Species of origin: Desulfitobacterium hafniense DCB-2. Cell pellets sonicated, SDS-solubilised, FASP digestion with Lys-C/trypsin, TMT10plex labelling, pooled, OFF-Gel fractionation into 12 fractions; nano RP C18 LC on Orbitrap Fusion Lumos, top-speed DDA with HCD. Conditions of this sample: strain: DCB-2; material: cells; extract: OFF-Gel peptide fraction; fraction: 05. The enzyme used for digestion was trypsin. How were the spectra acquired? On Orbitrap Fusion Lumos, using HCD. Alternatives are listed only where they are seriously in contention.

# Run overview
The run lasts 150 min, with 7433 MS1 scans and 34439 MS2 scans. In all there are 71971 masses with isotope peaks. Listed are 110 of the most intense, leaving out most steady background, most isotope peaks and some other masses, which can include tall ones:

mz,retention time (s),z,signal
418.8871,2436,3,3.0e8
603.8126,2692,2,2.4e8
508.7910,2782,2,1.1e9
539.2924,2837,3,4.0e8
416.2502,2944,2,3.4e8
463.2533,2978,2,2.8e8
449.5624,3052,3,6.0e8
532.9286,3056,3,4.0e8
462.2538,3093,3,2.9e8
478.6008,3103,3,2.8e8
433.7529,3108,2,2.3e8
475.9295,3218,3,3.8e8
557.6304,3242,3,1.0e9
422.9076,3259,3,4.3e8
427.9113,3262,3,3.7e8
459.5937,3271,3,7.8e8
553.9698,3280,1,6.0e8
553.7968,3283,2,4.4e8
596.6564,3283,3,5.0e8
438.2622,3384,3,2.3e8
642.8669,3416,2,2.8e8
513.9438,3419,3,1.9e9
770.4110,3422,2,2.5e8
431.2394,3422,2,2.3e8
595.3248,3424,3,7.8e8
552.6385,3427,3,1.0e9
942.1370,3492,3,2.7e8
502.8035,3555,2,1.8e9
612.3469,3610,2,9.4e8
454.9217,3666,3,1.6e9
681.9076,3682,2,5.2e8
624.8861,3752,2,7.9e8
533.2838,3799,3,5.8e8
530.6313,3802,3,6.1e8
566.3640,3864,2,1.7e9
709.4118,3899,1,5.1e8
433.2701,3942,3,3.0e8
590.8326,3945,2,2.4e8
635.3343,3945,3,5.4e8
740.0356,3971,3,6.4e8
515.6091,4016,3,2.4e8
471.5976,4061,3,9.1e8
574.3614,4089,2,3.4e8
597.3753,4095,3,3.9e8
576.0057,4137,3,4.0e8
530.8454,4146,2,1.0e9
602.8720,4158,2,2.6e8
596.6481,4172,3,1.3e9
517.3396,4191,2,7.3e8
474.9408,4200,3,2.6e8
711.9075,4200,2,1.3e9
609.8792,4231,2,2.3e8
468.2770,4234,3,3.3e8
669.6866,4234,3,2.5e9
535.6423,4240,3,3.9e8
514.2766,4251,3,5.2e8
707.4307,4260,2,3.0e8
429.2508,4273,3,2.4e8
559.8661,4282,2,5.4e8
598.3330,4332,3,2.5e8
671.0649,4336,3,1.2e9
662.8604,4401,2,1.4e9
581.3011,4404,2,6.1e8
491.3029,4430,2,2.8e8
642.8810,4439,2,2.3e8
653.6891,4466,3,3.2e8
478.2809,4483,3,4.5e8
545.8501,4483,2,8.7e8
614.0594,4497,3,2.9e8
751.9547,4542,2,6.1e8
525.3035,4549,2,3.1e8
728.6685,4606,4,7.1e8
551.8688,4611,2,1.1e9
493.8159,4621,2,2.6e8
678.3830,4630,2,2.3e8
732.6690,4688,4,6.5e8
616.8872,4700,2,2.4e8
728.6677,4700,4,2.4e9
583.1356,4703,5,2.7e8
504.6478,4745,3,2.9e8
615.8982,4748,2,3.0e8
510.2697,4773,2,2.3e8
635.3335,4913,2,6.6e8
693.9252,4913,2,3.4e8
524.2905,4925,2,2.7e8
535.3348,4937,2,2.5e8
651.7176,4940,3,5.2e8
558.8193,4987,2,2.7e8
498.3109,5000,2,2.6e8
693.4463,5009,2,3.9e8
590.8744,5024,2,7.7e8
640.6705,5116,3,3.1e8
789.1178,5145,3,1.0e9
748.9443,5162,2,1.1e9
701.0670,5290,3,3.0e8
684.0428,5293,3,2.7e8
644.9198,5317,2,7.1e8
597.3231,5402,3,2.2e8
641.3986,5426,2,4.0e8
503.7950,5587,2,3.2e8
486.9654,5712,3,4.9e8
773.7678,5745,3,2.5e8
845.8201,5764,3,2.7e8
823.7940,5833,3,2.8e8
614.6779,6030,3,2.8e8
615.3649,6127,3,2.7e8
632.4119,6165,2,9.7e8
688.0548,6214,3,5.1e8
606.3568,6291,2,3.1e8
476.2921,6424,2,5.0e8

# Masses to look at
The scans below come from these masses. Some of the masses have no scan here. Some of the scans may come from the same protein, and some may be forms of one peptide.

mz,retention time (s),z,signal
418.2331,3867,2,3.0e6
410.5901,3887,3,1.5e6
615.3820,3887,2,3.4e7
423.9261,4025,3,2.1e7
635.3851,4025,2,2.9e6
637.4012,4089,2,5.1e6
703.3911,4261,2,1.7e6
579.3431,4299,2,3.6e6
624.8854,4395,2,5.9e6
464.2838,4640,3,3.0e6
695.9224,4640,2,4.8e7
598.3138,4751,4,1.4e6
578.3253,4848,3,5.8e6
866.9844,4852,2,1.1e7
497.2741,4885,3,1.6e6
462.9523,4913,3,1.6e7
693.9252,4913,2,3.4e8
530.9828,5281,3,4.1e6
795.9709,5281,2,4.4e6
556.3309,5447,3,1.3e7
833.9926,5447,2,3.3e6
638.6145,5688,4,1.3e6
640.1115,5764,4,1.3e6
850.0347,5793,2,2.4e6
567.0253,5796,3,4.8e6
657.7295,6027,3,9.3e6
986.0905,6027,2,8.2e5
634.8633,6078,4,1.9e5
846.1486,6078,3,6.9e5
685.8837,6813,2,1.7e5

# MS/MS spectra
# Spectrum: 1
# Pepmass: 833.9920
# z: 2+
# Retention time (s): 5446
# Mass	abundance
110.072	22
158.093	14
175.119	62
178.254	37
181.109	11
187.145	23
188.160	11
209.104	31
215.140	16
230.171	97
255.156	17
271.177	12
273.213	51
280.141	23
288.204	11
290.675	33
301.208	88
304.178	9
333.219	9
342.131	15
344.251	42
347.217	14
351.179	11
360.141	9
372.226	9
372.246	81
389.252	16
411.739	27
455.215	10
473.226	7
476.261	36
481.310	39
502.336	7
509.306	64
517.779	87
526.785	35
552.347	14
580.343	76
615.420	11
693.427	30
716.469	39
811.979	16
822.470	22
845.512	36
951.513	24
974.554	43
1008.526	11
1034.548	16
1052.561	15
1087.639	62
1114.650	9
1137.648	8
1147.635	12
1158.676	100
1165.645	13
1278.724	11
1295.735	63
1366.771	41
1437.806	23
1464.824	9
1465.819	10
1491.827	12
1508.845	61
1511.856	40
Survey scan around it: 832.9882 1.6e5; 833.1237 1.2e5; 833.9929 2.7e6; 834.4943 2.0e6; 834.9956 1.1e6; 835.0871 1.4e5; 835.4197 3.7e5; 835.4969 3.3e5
Possible peptides:
1) [TMT6plex]-AAHAIEETLITIR, 99%
Protein: Amidohydrolase (Dhaf_4224, B8FUG1)
Peak labels: y10 = 1158.676 | whole tag = 230.171 | b1 = 301.208 | b8-H2O^2 = 517.779 | b2 = 372.246 | b4 = 580.343 | b3 = 509.306 | y11 = 1295.735 | y9 = 1087.639 | y1 = 175.119 | a1 = 273.213 | y8 = 974.554 | a2 = 344.251 | y12 = 1366.771 | y6 = 716.469 | a3 = 481.310 | y7 = 845.512 | b7^2 = 476.261 | b8^2 = 526.785 | int. AH = 209.104 | b5 = 693.427 | b6^2 = 411.739 | b7 = 951.513 | int. TL-CO = 187.145 | int. AHA = 280.141 | imm. H = 110.072 | b6 = 822.470 | b8-H2O = 1034.548 | y3 = 389.252 | int. TL = 215.140 | b8 = 1052.561 | int. EET-H2O = 342.131 | y1-NH3 = 158.093 | a4 = 552.347 | b9 = 1165.645 | y2-NH3 = 271.177 | b9-H2O = 1147.635 | b10 = 1278.724 | y2 = 288.204 | y5 = 615.420 | int. AH-CO = 181.109 | y3-NH3 = 372.226 | int. EET = 360.141 | a9 = 1137.648 | int. IEET = 473.226 | y4 = 502.336

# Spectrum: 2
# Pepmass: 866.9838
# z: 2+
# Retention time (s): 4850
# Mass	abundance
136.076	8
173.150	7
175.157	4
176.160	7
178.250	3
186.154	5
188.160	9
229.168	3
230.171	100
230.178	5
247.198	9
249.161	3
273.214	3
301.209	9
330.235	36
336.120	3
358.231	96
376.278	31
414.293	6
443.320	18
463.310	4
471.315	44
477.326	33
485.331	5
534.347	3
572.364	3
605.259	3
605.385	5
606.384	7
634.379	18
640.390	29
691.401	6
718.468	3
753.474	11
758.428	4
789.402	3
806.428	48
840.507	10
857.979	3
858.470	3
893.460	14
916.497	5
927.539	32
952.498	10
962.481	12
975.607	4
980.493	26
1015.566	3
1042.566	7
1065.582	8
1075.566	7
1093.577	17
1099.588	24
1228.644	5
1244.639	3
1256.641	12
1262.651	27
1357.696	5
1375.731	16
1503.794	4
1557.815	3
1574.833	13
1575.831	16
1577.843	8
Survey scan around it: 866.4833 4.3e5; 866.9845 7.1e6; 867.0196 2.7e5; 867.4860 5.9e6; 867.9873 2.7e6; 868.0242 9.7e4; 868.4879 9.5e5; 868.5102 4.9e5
Possible peptides:
1) [TMT6plex]-QIYGDSSLYTK[TMT6plex], 99%
Protein: Peptidoglycan-binding LysM (Dhaf_2273, B8FSU3)
Peak labels: whole tag = 230.171 | b1 = 358.231 | b5 = 806.428 | b2 = 471.315 | a1 = 330.235 | y2 = 477.326 | y6 = 927.539 | y1 = 376.278 | y3 = 640.390 | y9 = 1262.651 | b7 = 980.493 | y8 = 1099.588 | a2 = 443.320 | b3 = 634.379 | b8 = 1093.577 | y10 = 1375.731 | b6 = 893.460 | b7-H2O = 962.481 | b9 = 1256.641 | y4 = 753.474 | a7 = 952.498 | y5 = 840.507 | a8 = 1065.582 | imm. Y = 136.076 | a3 = 606.384 | y7 = 1042.566 | b8-H2O = 1075.566 | b4 = 691.401 | a9 = 1228.644 | b10 = 1357.696 | p-NH3^2 = 858.470 | int. YGD = 336.120 | y9-H2O = 1244.639 | b5-NH3 = 789.402 | p-H2O^2 = 857.979

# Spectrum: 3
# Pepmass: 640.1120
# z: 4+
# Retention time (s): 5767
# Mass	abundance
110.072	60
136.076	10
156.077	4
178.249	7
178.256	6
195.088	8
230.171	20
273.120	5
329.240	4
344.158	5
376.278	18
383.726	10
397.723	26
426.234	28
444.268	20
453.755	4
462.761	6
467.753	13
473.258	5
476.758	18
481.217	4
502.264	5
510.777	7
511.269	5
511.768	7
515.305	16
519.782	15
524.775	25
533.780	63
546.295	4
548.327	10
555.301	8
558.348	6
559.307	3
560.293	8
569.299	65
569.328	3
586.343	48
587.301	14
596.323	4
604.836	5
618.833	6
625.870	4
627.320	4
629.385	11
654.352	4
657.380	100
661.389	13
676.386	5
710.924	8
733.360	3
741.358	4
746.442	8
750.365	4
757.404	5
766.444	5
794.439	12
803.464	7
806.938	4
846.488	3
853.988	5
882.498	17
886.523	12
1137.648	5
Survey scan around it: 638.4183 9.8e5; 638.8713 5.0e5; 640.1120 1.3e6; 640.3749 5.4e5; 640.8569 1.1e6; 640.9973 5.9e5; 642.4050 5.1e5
Possible peptides: unknown

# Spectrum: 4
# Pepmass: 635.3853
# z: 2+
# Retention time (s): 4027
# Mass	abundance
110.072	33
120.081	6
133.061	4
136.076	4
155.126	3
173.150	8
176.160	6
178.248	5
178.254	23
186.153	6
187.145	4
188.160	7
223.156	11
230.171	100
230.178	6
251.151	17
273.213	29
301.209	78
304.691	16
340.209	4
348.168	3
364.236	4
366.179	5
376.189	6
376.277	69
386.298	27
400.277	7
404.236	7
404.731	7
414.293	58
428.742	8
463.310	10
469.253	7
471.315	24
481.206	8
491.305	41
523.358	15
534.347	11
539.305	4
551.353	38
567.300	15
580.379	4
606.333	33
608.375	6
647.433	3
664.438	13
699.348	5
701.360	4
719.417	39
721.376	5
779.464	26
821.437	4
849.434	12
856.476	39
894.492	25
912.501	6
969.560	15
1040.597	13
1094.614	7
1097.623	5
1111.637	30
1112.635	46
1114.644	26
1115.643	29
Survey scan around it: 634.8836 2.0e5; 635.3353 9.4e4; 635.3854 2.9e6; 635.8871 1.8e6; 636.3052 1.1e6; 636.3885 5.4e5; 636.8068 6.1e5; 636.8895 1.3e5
Possible peptides:
1) [TMT6plex]-AIHLDDK[TMT6plex], 99%
Protein: Peptidoglycan-binding LysM (Dhaf_2273, B8FSU3)
Peak labels: whole tag = 230.171 | b1 = 301.209 | y1 = 376.277 | b2 = 414.293 | y2 = 491.305 | y5 = 856.476 | y4 = 719.417 | b3 = 551.353 | y3 = 606.333 | imm. H = 110.072 | a1 = 273.213 | a2 = 386.298 | b5 = 779.464 | b6 = 894.492 | int. IH = 251.151 | a3 = 523.358 | y6 = 969.560 | b4 = 664.438 | int. IH-CO = 223.156 | int. HLDD = 481.206 | y5^2 = 428.742 | int. HLD = 366.179 | int. IHL = 364.236

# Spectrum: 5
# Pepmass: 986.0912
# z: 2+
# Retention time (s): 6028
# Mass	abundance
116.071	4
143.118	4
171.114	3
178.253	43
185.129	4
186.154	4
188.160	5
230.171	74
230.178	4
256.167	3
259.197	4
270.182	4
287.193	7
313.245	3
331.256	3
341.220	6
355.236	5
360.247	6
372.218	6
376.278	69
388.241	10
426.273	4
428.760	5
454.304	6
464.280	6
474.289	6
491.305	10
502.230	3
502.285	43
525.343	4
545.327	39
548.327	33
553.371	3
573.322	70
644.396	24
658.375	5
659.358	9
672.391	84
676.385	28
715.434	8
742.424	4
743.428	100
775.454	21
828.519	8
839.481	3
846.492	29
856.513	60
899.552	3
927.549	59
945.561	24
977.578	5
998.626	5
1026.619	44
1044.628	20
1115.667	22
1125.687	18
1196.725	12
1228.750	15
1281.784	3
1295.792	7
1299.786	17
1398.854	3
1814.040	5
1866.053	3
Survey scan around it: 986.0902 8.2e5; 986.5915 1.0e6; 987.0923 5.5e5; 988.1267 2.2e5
Possible peptides:
1) [TMT6plex]-GTNAVAIAVVAVQGDK[TMT6plex], 99%
Protein: Uncharacterized protein (Dhaf_3720, B8FRH6)
Peak labels: b6 = 743.428 | b5 = 672.391 | whole tag = 230.171 | b4 = 573.322 | y1 = 376.278 | b7 = 856.513 | b8 = 927.549 | b9 = 1026.619 | b3 = 502.285 | a4 = 545.327 | y3 = 548.327 | y6 = 846.492 | y4 = 676.385 | a5 = 644.396 | y7 = 945.561 | y9 = 1115.667 | y5 = 775.454 | y8 = 1044.628 | b10 = 1125.687 | y11 = 1299.786 | y10 = 1228.750 | b11 = 1196.725 | b2 = 388.241 | y2 = 491.305 | y4-NH3 = 659.358 | a6 = 715.434 | a7 = 828.519 | b1 = 287.193 | b12 = 1295.792 | a2 = 360.247 | int. AVVA = 341.220 | a3 = 474.289 | a9 = 998.626 | p-NH3^2 = 977.578 | y4-H2O = 658.375 | int. AVAI = 355.236 | int. AVV = 270.182 | int. AV-CO = 143.118 | int. AI = 185.129 | a1 = 259.197 | a8 = 899.552 | y12 = 1398.854 | int. AIA = 256.167 | int. AV = 171.114 | y11-H2O = 1281.784 | b7-NH3 = 839.481

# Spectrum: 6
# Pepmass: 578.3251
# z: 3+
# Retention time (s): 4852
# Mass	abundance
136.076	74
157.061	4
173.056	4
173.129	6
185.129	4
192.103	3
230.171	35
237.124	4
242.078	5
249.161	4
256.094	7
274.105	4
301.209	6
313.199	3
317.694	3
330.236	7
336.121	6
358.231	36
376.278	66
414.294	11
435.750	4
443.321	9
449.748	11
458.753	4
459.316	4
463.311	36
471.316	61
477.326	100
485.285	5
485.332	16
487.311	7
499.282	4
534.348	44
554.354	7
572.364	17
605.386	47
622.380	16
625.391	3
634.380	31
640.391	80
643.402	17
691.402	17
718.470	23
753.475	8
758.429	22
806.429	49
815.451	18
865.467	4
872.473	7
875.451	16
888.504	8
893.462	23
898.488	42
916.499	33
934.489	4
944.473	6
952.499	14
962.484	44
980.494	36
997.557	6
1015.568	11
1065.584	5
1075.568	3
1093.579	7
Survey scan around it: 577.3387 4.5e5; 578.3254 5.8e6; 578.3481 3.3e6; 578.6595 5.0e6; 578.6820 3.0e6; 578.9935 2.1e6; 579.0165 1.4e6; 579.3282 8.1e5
Same neutral mass as scan 2, in a different charge state and at about the same time. Shared peaks include that scan's b5, b6, b7, b8, y1, y2, y3 and y4.
Possible peptides:
1) [TMT6plex]-QIYGDSSLYTK[TMT6plex], 99%
Protein: Peptidoglycan-binding LysM (Dhaf_2273, B8FSU3)
Peak labels: y2 = 477.326 | y3 = 640.391 | imm. Y = 136.076 | y1 = 376.278 | b2 = 471.316 | b5 = 806.429 | b7-H2O = 962.484 | b1 = 358.231 | b7 = 980.494 | whole tag = 230.171 | b3 = 634.380 | b6 = 893.462 | b4 = 691.402 | b6-H2O = 875.451 | y3-H2O = 622.380 | a7 = 952.499 | a2 = 443.321 | y4 = 753.475 | b8 = 1093.579 | a1 = 330.236 | int. YGD = 336.121 | a8 = 1065.584 | int. GD = 173.056 | y2-H2O = 459.316 | a6 = 865.467 | b8-H2O = 1075.568

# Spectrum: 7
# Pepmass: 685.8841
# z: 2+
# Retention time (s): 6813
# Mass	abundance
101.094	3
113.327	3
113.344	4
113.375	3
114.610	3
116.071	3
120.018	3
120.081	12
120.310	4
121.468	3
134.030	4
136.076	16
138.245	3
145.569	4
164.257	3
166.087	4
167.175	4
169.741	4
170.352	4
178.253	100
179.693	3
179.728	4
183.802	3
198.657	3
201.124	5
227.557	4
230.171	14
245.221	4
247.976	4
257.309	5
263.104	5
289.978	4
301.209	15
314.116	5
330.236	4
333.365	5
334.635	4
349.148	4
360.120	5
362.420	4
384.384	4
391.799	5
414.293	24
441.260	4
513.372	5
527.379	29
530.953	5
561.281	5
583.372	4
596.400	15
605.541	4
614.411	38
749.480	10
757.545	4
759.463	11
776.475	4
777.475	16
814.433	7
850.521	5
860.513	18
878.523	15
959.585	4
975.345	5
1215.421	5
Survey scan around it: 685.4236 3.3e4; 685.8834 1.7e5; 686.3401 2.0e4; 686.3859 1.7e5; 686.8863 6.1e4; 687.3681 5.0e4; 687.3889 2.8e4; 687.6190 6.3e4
Possible peptides:
1) [TMT6plex]-ALLSYTVNNF, 99%
Protein: Peptidoglycan-binding LysM (Dhaf_2273, B8FSU3)
Peak labels: b4 = 614.411 | b3 = 527.379 | b2 = 414.293 | b6-H2O = 860.513 | imm. Y = 136.076 | b5 = 777.475 | b6 = 878.523 | b1 = 301.209 | b4-H2O = 596.400 | whole tag = 230.171 | imm. F = 120.081 | b5-H2O = 759.463 | a5 = 749.480 | int. LS = 201.124 | y2-NH3 = 263.104 | b7-H2O = 959.585 | y1 = 166.087

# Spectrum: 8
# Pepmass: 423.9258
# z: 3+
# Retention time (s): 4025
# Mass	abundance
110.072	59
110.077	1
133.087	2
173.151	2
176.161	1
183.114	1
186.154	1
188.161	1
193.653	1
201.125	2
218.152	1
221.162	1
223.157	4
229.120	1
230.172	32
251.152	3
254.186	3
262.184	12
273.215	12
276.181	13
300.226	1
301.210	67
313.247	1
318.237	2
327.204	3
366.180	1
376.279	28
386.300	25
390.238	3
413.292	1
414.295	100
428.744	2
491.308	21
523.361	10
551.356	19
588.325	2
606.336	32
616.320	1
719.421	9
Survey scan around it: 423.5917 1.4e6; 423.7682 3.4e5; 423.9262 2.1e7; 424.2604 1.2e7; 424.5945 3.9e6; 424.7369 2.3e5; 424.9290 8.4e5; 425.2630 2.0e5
Same neutral mass as scan 4, at another charge and at about the same time. Shared peaks include that scan's b1, b2, b3, y1, y2, y3, y4 and y5^2.
Possible peptides:
1) [TMT6plex]-AIHLDDK[TMT6plex], 99%
Protein: Peptidoglycan-binding LysM (Dhaf_2273, B8FSU3)
Peak labels: b2 = 414.295 | b1 = 301.210 | imm. H = 110.072 | y3 = 606.336 | whole tag = 230.172 | y1 = 376.279 | a2 = 386.300 | y2 = 491.308 | b3 = 551.356 | b3^2 = 276.181 | a1 = 273.215 | a3 = 523.361 | y4 = 719.421 | int. IH-CO = 223.157 | int. IH = 251.152 | b5^2 = 390.238 | y3-H2O = 588.325 | y5^2 = 428.744 | int. LD-CO = 201.125 | int. LD = 229.120 | int. HLD = 366.180

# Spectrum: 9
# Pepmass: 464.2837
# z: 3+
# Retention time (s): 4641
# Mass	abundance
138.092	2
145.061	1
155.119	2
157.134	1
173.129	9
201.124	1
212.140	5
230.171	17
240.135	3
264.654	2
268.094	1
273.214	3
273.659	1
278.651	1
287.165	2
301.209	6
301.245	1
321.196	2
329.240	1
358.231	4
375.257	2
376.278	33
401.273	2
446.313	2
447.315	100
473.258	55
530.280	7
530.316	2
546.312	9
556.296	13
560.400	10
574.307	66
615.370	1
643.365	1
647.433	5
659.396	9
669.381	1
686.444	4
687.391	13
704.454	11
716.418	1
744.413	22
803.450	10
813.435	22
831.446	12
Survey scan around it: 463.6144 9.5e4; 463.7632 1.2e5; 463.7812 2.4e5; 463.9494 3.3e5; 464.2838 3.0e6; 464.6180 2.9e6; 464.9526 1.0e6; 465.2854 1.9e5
Possible peptides:
1) [TMT6plex]-AGDTLGSIAK[TMT6plex], 99%
Protein: Peptidoglycan-binding LysM (Dhaf_2273, B8FSU3)
Peak labels: y2 = 447.315 | b4 = 574.307 | b3 = 473.258 | y1 = 376.278 | b6 = 744.413 | b7-H2O = 813.435 | whole tag = 230.171 | b4-H2O = 556.296 | b5 = 687.391 | b7 = 831.446 | y5 = 704.454 | a7 = 803.450 | y3 = 560.400 | int. SI-CO = 173.129 | a4 = 546.312 | a5 = 659.396 | b1 = 301.209 | y4 = 647.433 | b2 = 358.231 | y5-H2O = 686.444 | a1 = 273.214 | b5-H2O = 669.381 | int. GS = 145.061 | int. SI = 201.124 | a6 = 716.418

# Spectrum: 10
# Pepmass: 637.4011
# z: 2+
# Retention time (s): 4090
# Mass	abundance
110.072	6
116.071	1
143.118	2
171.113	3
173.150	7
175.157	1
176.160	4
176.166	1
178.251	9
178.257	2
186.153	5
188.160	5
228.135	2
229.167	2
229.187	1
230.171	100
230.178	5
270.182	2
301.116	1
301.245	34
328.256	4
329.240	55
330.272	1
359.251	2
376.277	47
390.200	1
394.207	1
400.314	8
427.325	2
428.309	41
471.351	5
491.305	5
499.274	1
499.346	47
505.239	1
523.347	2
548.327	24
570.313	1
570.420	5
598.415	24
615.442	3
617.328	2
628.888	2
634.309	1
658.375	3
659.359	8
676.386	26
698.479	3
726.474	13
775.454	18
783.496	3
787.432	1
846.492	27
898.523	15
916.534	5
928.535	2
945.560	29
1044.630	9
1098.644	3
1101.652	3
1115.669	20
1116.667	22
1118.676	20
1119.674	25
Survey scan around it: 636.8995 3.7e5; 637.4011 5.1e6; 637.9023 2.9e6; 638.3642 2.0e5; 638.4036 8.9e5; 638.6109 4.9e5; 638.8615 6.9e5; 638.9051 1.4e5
Relative to scan 5, the neutral mass is about 697.38 Da lighter. Shared peaks include scan 5's y1, y2, y3, y4, y5, y6 and y7. Moved by the same mass: that scan's b9 to 329.240 (b1 here), b10 to 428.309 (b2 here), b11 to 499.346 (b3 here), b12 to 598.415 (b4 here).
Possible peptides:
1) [TMT6plex]-VVAVQGDK[TMT6plex], 99%
Protein: Uncharacterized protein (Dhaf_3720, B8FRH6)
Peak labels: whole tag = 230.171 | b1 = 329.240 | b3 = 499.346 | y1 = 376.277 | b2 = 428.309 | a1 = 301.245 | y7 = 945.560 | y6 = 846.492 | y4 = 676.386 | y3 = 548.327 | b4 = 598.415 | y5 = 775.454 | b7 = 898.523 | b5 = 726.474 | a2 = 400.314 | y4-NH3 = 659.359 | y2 = 491.305 | a3 = 471.351 | a4 = 570.420 | int. VA = 171.113 | y4-H2O = 658.375 | b6 = 783.496 | a5 = 698.479 | int. VA-CO = 143.118 | p-NH3^2 = 628.888 | int. VAV = 270.182 | int. VQ = 228.135 | y7-NH3 = 928.535 | y1-NH3 = 359.251 | int. QGD = 301.116

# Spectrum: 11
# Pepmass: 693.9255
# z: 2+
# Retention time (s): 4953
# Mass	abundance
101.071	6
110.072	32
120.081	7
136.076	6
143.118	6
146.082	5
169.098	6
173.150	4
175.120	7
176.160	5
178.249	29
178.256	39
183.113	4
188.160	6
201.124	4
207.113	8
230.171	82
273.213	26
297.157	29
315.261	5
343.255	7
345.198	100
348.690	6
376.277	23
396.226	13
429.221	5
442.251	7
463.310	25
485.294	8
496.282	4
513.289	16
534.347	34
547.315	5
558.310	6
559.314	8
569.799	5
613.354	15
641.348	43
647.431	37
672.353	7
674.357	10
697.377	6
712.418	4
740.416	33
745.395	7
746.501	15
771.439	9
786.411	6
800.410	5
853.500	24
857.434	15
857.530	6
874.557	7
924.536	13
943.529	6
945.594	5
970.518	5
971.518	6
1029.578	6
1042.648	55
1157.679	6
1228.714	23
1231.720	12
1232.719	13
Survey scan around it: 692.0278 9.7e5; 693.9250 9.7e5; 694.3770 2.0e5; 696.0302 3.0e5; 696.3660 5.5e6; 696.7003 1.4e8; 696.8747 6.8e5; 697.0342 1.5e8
Possible peptides:
1) [TMT6plex]-DPAQVLASK[TMT6plex], 99%
Protein: Uncharacterized protein (Dhaf_3720, B8FRH6)
Peak labels: b1 = 345.198 | whole tag = 230.171 | y8 = 1042.648 | b4 = 641.348 | y4 = 647.431 | y3 = 534.347 | b5 = 740.416 | int. PAQ = 297.157 | y2 = 463.310 | b6 = 853.500 | y1 = 376.277 | b3 = 513.289 | a4 = 613.354 | y5 = 746.501 | b7 = 924.536 | int. PAQV = 396.226 | a3 = 485.294 | y6 = 874.557 | b2 = 442.251 | imm. Q = 101.071 | y6-NH3 = 857.530 | int. PA = 169.098 | y7 = 945.594 | a5 = 712.418

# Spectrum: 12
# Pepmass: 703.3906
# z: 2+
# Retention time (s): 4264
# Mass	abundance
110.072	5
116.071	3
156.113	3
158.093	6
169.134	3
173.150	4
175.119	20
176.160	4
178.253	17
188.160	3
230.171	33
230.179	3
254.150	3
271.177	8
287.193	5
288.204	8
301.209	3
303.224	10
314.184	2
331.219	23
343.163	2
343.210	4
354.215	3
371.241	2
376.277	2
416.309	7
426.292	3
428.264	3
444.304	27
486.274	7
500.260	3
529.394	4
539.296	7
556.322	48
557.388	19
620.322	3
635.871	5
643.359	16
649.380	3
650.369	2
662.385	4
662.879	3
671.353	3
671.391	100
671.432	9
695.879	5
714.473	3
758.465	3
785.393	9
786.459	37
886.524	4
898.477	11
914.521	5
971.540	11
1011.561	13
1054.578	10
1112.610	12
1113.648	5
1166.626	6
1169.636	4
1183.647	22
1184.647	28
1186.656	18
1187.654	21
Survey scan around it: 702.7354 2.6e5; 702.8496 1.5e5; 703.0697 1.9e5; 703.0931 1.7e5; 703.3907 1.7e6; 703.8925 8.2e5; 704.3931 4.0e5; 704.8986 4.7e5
Possible peptides:
1) [TMT6plex]-TLINDQGM[Oxidation]IR, 99%
Protein: Amidohydrolase (Dhaf_4224, B8FUG1)
Peak labels: p-CH4SO^2 = 671.391 | y5-CH4SO = 556.322 | b5 = 786.459 | whole tag = 230.171 | b2 = 444.304 | b1 = 331.219 | y1 = 175.119 | b3 = 557.388 | y9-CH4SO = 1011.561 | y8-CH4SO = 898.477 | b7 = 971.540 | a1 = 303.224 | b8-CH4SO = 1054.578 | b4 = 671.432 | y7-CH4SO = 785.393 | y2-NH3 = 271.177 | y2 = 288.204 | a2 = 416.309 | y1-NH3 = 158.093 | b6 = 914.521 | a6 = 886.524 | a3 = 529.394 | y6-CH4SO = 671.353 | y5 = 620.322 | a5 = 758.465 | y4-CH4SO = 428.264 | b2-H2O = 426.292 | int. IND = 343.163 | y3-CH4SO = 371.241

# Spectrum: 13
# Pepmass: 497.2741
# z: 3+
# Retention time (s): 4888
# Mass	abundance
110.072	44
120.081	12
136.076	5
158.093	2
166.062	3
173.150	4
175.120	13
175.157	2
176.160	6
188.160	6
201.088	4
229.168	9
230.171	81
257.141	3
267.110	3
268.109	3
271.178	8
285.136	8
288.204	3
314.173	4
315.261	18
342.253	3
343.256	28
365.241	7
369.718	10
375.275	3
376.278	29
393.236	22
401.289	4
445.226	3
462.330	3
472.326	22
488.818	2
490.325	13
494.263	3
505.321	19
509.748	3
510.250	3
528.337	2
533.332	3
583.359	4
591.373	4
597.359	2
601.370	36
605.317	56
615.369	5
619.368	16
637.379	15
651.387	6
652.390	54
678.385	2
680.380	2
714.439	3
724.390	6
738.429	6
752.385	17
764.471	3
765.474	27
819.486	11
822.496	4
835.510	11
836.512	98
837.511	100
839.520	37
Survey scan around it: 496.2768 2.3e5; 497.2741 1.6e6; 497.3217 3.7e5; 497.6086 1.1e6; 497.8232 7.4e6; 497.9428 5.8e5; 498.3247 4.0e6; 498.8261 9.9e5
Possible peptides:
1) [TMT6plex]-YPDFHEAIIR, 99%
Protein: Tetraprenyl-beta-curcumene synthase (Dhaf_3343, B8G2L1)
Peak labels: whole tag = 230.171 | b3 = 605.317 | imm. H = 110.072 | y5 = 601.370 | b1 = 393.236 | y4 = 472.326 | b4 = 752.385 | y1 = 175.120 | imm. F = 120.081 | y6^2 = 369.718 | y2-NH3 = 271.178 | a1 = 365.241 | y6 = 738.429 | a4 = 724.390 | imm. Y = 136.076 | y5-H2O = 583.359 | int. EAI = 314.173 | y3 = 401.289 | b6^2 M+1 = 510.250 | b6^2 = 509.748 | y2 = 288.204 | b5^2 = 445.226 | y1-NH3 = 158.093

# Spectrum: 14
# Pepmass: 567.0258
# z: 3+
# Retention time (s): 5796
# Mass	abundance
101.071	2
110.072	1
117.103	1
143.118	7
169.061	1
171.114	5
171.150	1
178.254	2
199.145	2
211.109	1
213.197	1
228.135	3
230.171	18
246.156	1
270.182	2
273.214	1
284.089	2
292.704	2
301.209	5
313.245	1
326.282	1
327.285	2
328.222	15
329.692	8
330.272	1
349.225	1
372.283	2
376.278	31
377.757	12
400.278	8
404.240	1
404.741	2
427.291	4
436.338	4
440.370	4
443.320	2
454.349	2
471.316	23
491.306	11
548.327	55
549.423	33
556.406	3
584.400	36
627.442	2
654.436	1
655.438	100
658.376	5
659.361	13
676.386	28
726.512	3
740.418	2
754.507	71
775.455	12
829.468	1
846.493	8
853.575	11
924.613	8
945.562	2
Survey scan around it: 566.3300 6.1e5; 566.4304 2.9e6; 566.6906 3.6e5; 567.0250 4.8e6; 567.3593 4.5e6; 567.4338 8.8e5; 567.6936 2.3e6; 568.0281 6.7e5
Against scan 5, this peptide measures about 272.11 Da lighter. Shared peaks include scan 5's y1, y2, y3, y4, y5, y6 and y7. Moved by the same mass: scan 5's b4 to 301.209 (b1 here), b5 to 400.278 (b2 here), b6 to 471.316 (b3 here), b7 to 584.400 (b4 here), b8 to 655.438 (b5 here).
Possible peptides:
1) [TMT6plex]-AVAIAVVAVQGDK[TMT6plex], 99%
Protein: Uncharacterized protein (Dhaf_3720, B8FRH6)
Peak labels: b5 = 655.438 | b6 = 754.507 | y3 = 548.327 | b4 = 584.400 | y1 = 376.278 | y4 = 676.386 | b3 = 471.316 | whole tag = 230.171 | y4-NH3 = 659.361 | y5 = 775.455 | b7 = 853.575 | y2 = 491.306 | y6 = 846.493 | b2 = 400.278 | y4-H2O^2 = 329.692 | b8 = 924.613 | int. VA-CO = 143.118 | int. VA = 171.114 | y4-H2O = 658.376 | b1 = 301.209 | int. VQ = 228.135 | a6 = 726.512 | a4 = 556.406 | imm. Q = 101.071 | a5 = 627.442 | y7 = 945.562 | int. AVV = 270.182 | a2 = 372.283 | a3 = 443.320 | int. VV = 199.145 | a1 = 273.214 | y2^2 = 246.156 | int. VV-CO = 171.150 | y6-NH3 = 829.468

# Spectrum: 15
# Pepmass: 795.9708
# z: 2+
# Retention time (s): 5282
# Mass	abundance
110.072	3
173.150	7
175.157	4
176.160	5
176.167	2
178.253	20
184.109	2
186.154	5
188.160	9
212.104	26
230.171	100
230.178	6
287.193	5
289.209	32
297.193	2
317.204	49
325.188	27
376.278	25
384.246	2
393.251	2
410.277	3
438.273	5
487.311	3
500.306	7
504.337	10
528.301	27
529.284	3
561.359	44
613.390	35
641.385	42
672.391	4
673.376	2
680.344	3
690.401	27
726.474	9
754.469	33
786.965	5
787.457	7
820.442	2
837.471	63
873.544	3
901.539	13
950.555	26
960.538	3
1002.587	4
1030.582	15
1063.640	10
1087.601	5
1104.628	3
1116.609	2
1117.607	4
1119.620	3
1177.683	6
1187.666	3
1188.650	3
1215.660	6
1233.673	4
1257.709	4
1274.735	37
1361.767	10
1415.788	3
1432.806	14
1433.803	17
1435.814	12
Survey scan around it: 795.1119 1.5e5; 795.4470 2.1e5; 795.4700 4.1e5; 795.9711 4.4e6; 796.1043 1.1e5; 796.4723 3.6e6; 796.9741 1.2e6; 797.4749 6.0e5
Possible peptides:
1) [TMT6plex]-SPNLIFEGQK[TMT6plex], 99%
Protein: Peptidoglycan-binding LysM (Dhaf_2273, B8FSU3)
Peak labels: whole tag = 230.171 | y5 = 837.471 | b1 = 317.204 | y3 = 561.359 | b4 = 641.385 | y9 = 1274.735 | a4 = 613.390 | b5 = 754.469 | a1 = 289.209 | y4 = 690.401 | b3 = 528.301 | int. PNL = 325.188 | y6 = 950.555 | int. PN = 212.104 | y1 = 376.278 | b7 = 1030.582 | b6 = 901.539 | y2 = 504.337 | y7 = 1063.640 | a5 = 726.474 | a3 = 500.306 | p-NH3^2 = 787.457 | y8 = 1177.683 | b9 = 1215.660 | p-H2O^2 = 786.965 | int. PNLI = 438.273 | b8 = 1087.601 | a7 = 1002.587 | y4-H2O = 672.391 | y9-NH3 = 1257.709 | a9 = 1187.666 | a6 = 873.544 | y2-NH3 = 487.311 | int. PN-CO = 184.109 | y4-NH3 = 673.376 | y5-NH3 = 820.442

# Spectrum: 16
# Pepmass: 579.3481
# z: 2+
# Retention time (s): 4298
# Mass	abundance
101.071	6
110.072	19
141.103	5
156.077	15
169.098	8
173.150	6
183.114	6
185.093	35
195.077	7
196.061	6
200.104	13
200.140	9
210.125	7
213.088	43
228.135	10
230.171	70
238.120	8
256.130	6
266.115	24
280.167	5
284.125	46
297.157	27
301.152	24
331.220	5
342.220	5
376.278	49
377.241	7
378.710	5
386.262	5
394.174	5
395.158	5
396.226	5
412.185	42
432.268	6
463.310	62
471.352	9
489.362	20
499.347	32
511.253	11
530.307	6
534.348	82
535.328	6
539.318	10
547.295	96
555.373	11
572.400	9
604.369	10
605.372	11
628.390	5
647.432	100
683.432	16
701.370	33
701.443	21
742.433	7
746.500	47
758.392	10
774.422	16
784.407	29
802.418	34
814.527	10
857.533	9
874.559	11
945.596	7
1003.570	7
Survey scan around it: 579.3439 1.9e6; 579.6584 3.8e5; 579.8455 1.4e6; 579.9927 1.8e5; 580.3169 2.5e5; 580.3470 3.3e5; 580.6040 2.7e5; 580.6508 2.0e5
Relative to scan 11, the neutral mass is about 229.15 Da lighter. Recurring here: that scan's y1, y2, y3, y4, y5, y6 and y7. Moved by the same mass: scan 11's b4 to 412.185, b5 to 511.253.
Possible peptides:
1) DPAQVLASK[TMT6plex], 90%
Protein: Uncharacterized protein (Dhaf_3720, B8FRH6)
Peak labels: y4 = 647.432 | y3 = 534.348 | whole tag = 230.171 | y2 = 463.310 | y1 = 376.278 | y5 = 746.500 | b3 = 284.125 | b2 = 213.088 | b4 = 412.185 | a2 = 185.093 | int. PAQ = 297.157 | b3-H2O = 266.115 | int. AQ = 200.104 | b5 = 511.253 | y6 = 874.559 | int. QV = 228.135 | int. QV-CO = 200.140 | y6-NH3 = 857.533 | int. PA = 169.098 | b2-H2O = 195.077 | y7 = 945.596 | a3 = 256.130 | imm. Q = 101.071 | b4-H2O = 394.174 | int. PAQV = 396.226 | int. PA-CO = 141.103 | b4-NH3 = 395.158

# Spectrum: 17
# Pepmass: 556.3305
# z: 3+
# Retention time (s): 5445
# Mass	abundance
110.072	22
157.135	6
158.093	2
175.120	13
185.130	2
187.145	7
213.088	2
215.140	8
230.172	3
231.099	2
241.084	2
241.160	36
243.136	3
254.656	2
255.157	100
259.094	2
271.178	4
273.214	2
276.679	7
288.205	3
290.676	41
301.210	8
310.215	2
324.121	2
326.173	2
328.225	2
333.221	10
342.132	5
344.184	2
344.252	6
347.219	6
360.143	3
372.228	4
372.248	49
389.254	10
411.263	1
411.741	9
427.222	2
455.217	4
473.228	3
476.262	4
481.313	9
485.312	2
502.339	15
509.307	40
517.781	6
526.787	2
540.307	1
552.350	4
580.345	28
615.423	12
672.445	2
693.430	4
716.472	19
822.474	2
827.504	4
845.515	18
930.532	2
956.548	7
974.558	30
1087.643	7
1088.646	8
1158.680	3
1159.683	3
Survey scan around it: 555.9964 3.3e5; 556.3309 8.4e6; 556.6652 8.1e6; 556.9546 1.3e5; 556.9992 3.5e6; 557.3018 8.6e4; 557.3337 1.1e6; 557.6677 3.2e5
Same neutral mass as scan 1, in a different charge state and at about the same time. Recurring here: scan 1's y3, y4, y5, y6, y7, y8, y9 and y10.
Possible peptides:
1) [TMT6plex]-AAHAIEETLITIR, 99%
Protein: Amidohydrolase (Dhaf_4224, B8FUG1)
Peak labels: b3^2 = 255.157 | b2 = 372.248 | b4^2 = 290.676 | b3 = 509.307 | y8 = 974.558 | b4 = 580.345 | imm. H = 110.072 | y6 = 716.472 | y7 = 845.515 | y4 = 502.339 | y1 = 175.120 | y5 = 615.423 | y3 = 389.254 | a3 = 481.313 | b6^2 = 411.741 | int. TL = 215.140 | y9 M+1 = 1088.646 | b1 = 301.210 | y9 = 1087.643 | int. TL-CO = 187.145 | y8-H2O = 956.548 | a2 = 344.252 | int. AI-CO = 157.135 | b8-H2O^2 = 517.781 | b5^2 = 347.219 | int. EET-H2O = 342.132 | a4 = 552.350 | y3-NH3 = 372.228 | b7^2 = 476.262 | y7-H2O = 827.504 | y2-NH3 = 271.178 | b5 = 693.430 | int. EET = 360.143 | y2 = 288.205 | y10 M+1 = 1159.683 | whole tag = 230.172 | int. IE = 243.136 | y10 = 1158.680 | int. IEET = 473.228 | int. EE = 259.094 | int. ETL-H2O = 326.173 | int. ET = 231.099 | y1-NH3 = 158.093 | int. TLI = 328.225 | int. ET-H2O = 213.088 | a1 = 273.214 | int. TLI-H2O = 310.215 | int. AI = 185.130 | int. EE-H2O = 241.084 | b6 = 822.474 | y4-NH3 = 485.312 | int. ETL = 344.184 | b8^2 = 526.787

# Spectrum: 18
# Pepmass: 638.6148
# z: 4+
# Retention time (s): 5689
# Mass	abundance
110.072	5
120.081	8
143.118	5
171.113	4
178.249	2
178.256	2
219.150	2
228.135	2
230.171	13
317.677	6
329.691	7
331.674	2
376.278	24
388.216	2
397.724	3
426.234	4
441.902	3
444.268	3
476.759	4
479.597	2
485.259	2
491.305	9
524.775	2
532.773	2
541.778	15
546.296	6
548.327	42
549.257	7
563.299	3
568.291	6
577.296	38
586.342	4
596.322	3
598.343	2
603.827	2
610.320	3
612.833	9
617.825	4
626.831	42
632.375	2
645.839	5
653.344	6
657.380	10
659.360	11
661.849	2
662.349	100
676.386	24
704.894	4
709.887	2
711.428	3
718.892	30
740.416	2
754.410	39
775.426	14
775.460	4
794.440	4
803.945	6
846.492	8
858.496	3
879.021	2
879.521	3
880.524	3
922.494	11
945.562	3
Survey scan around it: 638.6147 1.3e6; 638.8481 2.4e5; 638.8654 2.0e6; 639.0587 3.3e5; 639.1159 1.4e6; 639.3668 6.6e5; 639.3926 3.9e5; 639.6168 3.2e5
Possible peptides: none found

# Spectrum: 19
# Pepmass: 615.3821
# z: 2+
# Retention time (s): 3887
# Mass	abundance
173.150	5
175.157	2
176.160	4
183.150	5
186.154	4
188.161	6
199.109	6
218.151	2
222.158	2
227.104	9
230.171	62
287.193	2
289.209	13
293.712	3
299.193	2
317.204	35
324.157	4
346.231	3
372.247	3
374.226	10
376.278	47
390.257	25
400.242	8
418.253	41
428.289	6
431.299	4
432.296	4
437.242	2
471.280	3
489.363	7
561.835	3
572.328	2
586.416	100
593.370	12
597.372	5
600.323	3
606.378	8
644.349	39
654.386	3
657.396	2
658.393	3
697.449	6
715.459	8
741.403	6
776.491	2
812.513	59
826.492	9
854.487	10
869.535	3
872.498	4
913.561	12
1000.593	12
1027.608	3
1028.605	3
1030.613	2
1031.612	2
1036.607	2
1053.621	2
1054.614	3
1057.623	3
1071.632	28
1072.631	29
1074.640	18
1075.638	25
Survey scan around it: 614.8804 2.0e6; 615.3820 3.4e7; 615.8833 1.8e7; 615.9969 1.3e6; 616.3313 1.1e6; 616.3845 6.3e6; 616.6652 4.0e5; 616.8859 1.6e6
Possible peptides:
1) [TMT6plex]-STPEPIK[TMT6plex], 99%
Protein: Uncharacterized protein (Dhaf_3720, B8FRH6)
Peak labels: y3 = 586.416 | whole tag = 230.171 | y5 = 812.513 | y1 = 376.278 | b2 = 418.253 | b4 = 644.349 | b1 = 317.204 | a2 = 390.257 | a1 = 289.209 | y6 = 913.561 | b6 = 854.487 | int. PE = 227.104 | a6 = 826.492 | y4 = 715.459 | p-H2O^2 = 606.378 | b2-H2O = 400.242 | y2 = 489.363 | int. TP = 199.109 | b5 = 741.403 | y4-H2O = 697.449 | int. PEP = 324.157 | int. PEPI = 437.242

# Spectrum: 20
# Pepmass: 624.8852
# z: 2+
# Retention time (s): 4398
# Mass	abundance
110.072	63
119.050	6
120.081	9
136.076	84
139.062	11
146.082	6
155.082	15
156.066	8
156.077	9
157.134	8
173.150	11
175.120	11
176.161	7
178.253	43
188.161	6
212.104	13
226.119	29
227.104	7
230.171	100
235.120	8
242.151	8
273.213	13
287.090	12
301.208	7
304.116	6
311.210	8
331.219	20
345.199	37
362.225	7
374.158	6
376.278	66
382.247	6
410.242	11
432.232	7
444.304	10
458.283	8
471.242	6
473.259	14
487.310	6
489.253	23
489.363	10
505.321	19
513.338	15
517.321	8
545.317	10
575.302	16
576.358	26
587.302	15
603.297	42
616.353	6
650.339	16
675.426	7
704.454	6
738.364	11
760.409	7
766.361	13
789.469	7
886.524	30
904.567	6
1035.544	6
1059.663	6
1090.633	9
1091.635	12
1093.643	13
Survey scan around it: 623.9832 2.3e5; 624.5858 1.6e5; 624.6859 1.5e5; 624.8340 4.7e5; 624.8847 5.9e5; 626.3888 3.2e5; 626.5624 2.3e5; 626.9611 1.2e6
Possible peptides:
1) [TMT6plex]-DSLAGSIK[TMT6plex], 99%
Protein: Amidohydrolase (Dhaf_4224, B8FUG1)
Peak labels: whole tag = 230.171 | y1 = 376.278 | b1 = 345.199 | y2 = 489.363 | b3 = 545.317 | a3 = 517.321 | b6 = 760.409 | b2 = 432.232 | y5 = 704.454 | y7 = 904.567 | b4 = 616.353

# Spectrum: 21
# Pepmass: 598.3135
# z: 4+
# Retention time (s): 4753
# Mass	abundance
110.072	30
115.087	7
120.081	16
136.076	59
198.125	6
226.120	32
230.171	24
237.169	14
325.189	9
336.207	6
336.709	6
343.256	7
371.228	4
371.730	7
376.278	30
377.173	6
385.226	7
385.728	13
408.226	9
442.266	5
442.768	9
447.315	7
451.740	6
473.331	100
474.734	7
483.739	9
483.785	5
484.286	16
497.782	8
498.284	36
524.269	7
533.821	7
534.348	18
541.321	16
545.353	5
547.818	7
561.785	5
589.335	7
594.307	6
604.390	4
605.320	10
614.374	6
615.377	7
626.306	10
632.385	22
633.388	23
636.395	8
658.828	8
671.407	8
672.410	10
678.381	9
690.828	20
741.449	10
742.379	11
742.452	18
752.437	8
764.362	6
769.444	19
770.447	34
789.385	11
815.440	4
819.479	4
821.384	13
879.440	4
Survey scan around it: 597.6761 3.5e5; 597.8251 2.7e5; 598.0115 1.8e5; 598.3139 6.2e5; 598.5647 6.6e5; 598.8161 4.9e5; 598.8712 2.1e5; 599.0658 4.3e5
Possible peptides:
1) [TMT6plex]-M[Oxidation]IDHHSVGEEFNLYPK[TMT6plex], 99%
Protein: Class II aldolase/adducin family protein (Dhaf_3420, B8FPK6)
Peak labels: y2 = 473.331 | imm. Y = 136.076 | y1 = 376.278 | imm. H = 110.072 | whole tag = 230.171 | b10^2 = 690.828 | imm. F = 120.081 | b3-CH4SO = 541.321 | y2^2 = 237.169 | b12^2 = 821.384 | b4 = 742.379 | b3 = 605.320 | b9^2 = 626.306 | b4-CH4SO = 678.381 | b6^2 = 483.739 | y3 = 636.395 | b6-H2O^2 = 474.734 | b7-H2O^2 = 524.269 | b11^2 = 764.362 | b8^2 = 561.785 | b5-CH4SO = 815.440 | b5 = 879.440

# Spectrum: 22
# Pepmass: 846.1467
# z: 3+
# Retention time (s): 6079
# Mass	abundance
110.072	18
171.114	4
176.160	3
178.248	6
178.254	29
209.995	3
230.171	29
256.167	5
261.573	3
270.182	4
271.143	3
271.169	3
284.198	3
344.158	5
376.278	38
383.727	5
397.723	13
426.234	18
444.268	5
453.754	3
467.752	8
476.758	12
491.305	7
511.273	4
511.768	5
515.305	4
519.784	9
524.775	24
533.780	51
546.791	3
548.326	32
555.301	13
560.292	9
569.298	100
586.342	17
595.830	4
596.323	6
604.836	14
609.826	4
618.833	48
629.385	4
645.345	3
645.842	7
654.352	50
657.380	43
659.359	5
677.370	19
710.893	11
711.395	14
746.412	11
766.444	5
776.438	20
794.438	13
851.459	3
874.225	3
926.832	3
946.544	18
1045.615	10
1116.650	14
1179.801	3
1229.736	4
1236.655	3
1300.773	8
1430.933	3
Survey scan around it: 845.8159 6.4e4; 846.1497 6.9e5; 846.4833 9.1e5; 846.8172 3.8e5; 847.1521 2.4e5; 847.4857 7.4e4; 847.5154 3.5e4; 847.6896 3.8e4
Compared with scan 5, the neutral mass is about 565.25 Da heavier. The peaks in common include that scan's y1, y2 and y3.
Possible peptides:
1) [TMT6plex]-VDAAAHGTNAVAIAVVAVQ[Deamidated]GDK[TMT6plex], 99%
Protein: Uncharacterized protein (Dhaf_3720, B8FRH6)
Peak labels: b10^2 = 569.298 | b9^2 = 533.780 | b12^2 = 654.352 | b11^2 = 618.833 | b5 = 657.380 | y1 = 376.278 | y3 = 548.326 | whole tag = 230.171 | b9-H2O^2 = 524.775 | y5 = 776.438 | y4 = 677.370 | y7 = 946.544 | b7^2 = 426.234 | imm. H = 110.072 | b4 = 586.342 | b13^2 M+1 = 711.395 | y9 = 1116.650 | b6 = 794.438 | b6^2 = 397.723 | b8^2 = 476.758 | b14^2 = 746.412 | b13^2 = 710.893 | y8 = 1045.615 | b10-H2O^2 = 560.292 | y11 = 1300.773 | b8-H2O^2 = 467.752 | y2 = 491.305 | b12-NH3^2 = 645.842 | b2 = 444.268 | int. GTNA = 344.158 | a6 = 766.444 | int. AIA = 256.167 | y4-H2O = 659.359 | b3 = 515.305 | int. AVV = 270.182 | a5 = 629.385 | b11-H2O^2 = 609.826 | int. AV = 171.114 | y10 = 1229.736 | b7 = 851.459 | b12-H2O^2 = 645.345 | b11 = 1236.655 | int. VAI = 284.198

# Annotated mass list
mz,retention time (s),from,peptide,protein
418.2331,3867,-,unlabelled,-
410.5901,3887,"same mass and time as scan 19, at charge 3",[TMT6plex]-STPEPIK[TMT6plex],Uncharacterized protein (B8FRH6)
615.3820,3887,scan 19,[TMT6plex]-STPEPIK[TMT6plex],Uncharacterized protein (B8FRH6)
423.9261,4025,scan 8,[TMT6plex]-AIHLDDK[TMT6plex],Peptidoglycan-binding LysM (B8FSU3)
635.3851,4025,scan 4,[TMT6plex]-AIHLDDK[TMT6plex],Peptidoglycan-binding LysM (B8FSU3)
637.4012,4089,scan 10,[TMT6plex]-VVAVQGDK[TMT6plex],Uncharacterized protein (B8FRH6)
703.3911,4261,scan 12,[TMT6plex]-TLINDQGM[Oxidation]IR,Amidohydrolase (B8FUG1)
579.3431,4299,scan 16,DPAQVLASK[TMT6plex],Uncharacterized protein (B8FRH6)
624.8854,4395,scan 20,[TMT6plex]-DSLAGSIK[TMT6plex],Amidohydrolase (B8FUG1)
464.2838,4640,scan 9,[TMT6plex]-AGDTLGSIAK[TMT6plex],Peptidoglycan-binding LysM (B8FSU3)
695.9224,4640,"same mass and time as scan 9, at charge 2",[TMT6plex]-AGDTLGSIAK[TMT6plex],Peptidoglycan-binding LysM (B8FSU3)
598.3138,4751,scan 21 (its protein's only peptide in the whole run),[TMT6plex]-M[Oxidation]IDHHSVGEEFNLYPK[TMT6plex],Class II aldolase/adducin family protein (B8FPK6) (rests on one peptide)
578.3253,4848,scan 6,[TMT6plex]-QIYGDSSLYTK[TMT6plex],Peptidoglycan-binding LysM (B8FSU3)
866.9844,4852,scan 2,[TMT6plex]-QIYGDSSLYTK[TMT6plex],Peptidoglycan-binding LysM (B8FSU3)
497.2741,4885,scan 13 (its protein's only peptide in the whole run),[TMT6plex]-YPDFHEAIIR,Tetraprenyl-beta-curcumene synthase (B8G2L1) (rests on one peptide)
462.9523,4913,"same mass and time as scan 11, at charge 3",[TMT6plex]-DPAQVLASK[TMT6plex],Uncharacterized protein (B8FRH6)
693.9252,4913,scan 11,[TMT6plex]-DPAQVLASK[TMT6plex],Uncharacterized protein (B8FRH6)
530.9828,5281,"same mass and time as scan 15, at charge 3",[TMT6plex]-SPNLIFEGQK[TMT6plex],Peptidoglycan-binding LysM (B8FSU3)
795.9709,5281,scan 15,[TMT6plex]-SPNLIFEGQK[TMT6plex],Peptidoglycan-binding LysM (B8FSU3)
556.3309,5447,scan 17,[TMT6plex]-AAHAIEETLITIR,Amidohydrolase (B8FUG1)
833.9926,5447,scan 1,[TMT6plex]-AAHAIEETLITIR,Amidohydrolase (B8FUG1)
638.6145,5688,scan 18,unlabelled,-
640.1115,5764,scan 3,unlabelled,-
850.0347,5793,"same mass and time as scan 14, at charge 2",[TMT6plex]-AVAIAVVAVQGDK[TMT6plex],Uncharacterized protein (B8FRH6)
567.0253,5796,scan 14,[TMT6plex]-AVAIAVVAVQGDK[TMT6plex],Uncharacterized protein (B8FRH6)
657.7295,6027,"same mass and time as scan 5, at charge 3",[TMT6plex]-GTNAVAIAVVAVQGDK[TMT6plex],Uncharacterized protein (B8FRH6)
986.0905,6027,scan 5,[TMT6plex]-GTNAVAIAVVAVQGDK[TMT6plex],Uncharacterized protein (B8FRH6)
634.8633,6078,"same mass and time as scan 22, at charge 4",[TMT6plex]-VDAAAHGTNAVAIAVVAVQ[Deamidated]GDK[TMT6plex],Uncharacterized protein (B8FRH6)
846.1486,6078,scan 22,[TMT6plex]-VDAAAHGTNAVAIAVVAVQ[Deamidated]GDK[TMT6plex],Uncharacterized protein (B8FRH6)
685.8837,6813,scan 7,[TMT6plex]-ALLSYTVNNF,Peptidoglycan-binding LysM (B8FSU3)

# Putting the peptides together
- Scans 1, 12, 17 and 20: 3 peptides of Amidohydrolase (Dhaf_4224, B8FUG1). These scans cover residues 8-20, 124-131 and 301-310 of its 391 residues.
- Scans 2, 4, 6, 7, 8, 9 and 15: 5 peptides of Peptidoglycan-binding LysM (Dhaf_2273, B8FSU3). These scans cover residues 211-217, 221-230, 501-521 and 532-541 of its 546 residues.
- Scans 5, 10, 11, 14, 16, 19 and 22: 6 peptides of Uncharacterized protein (Dhaf_3720, B8FRH6). These scans cover residues 31-37, 41-62 and 95-103 of its 183 residues.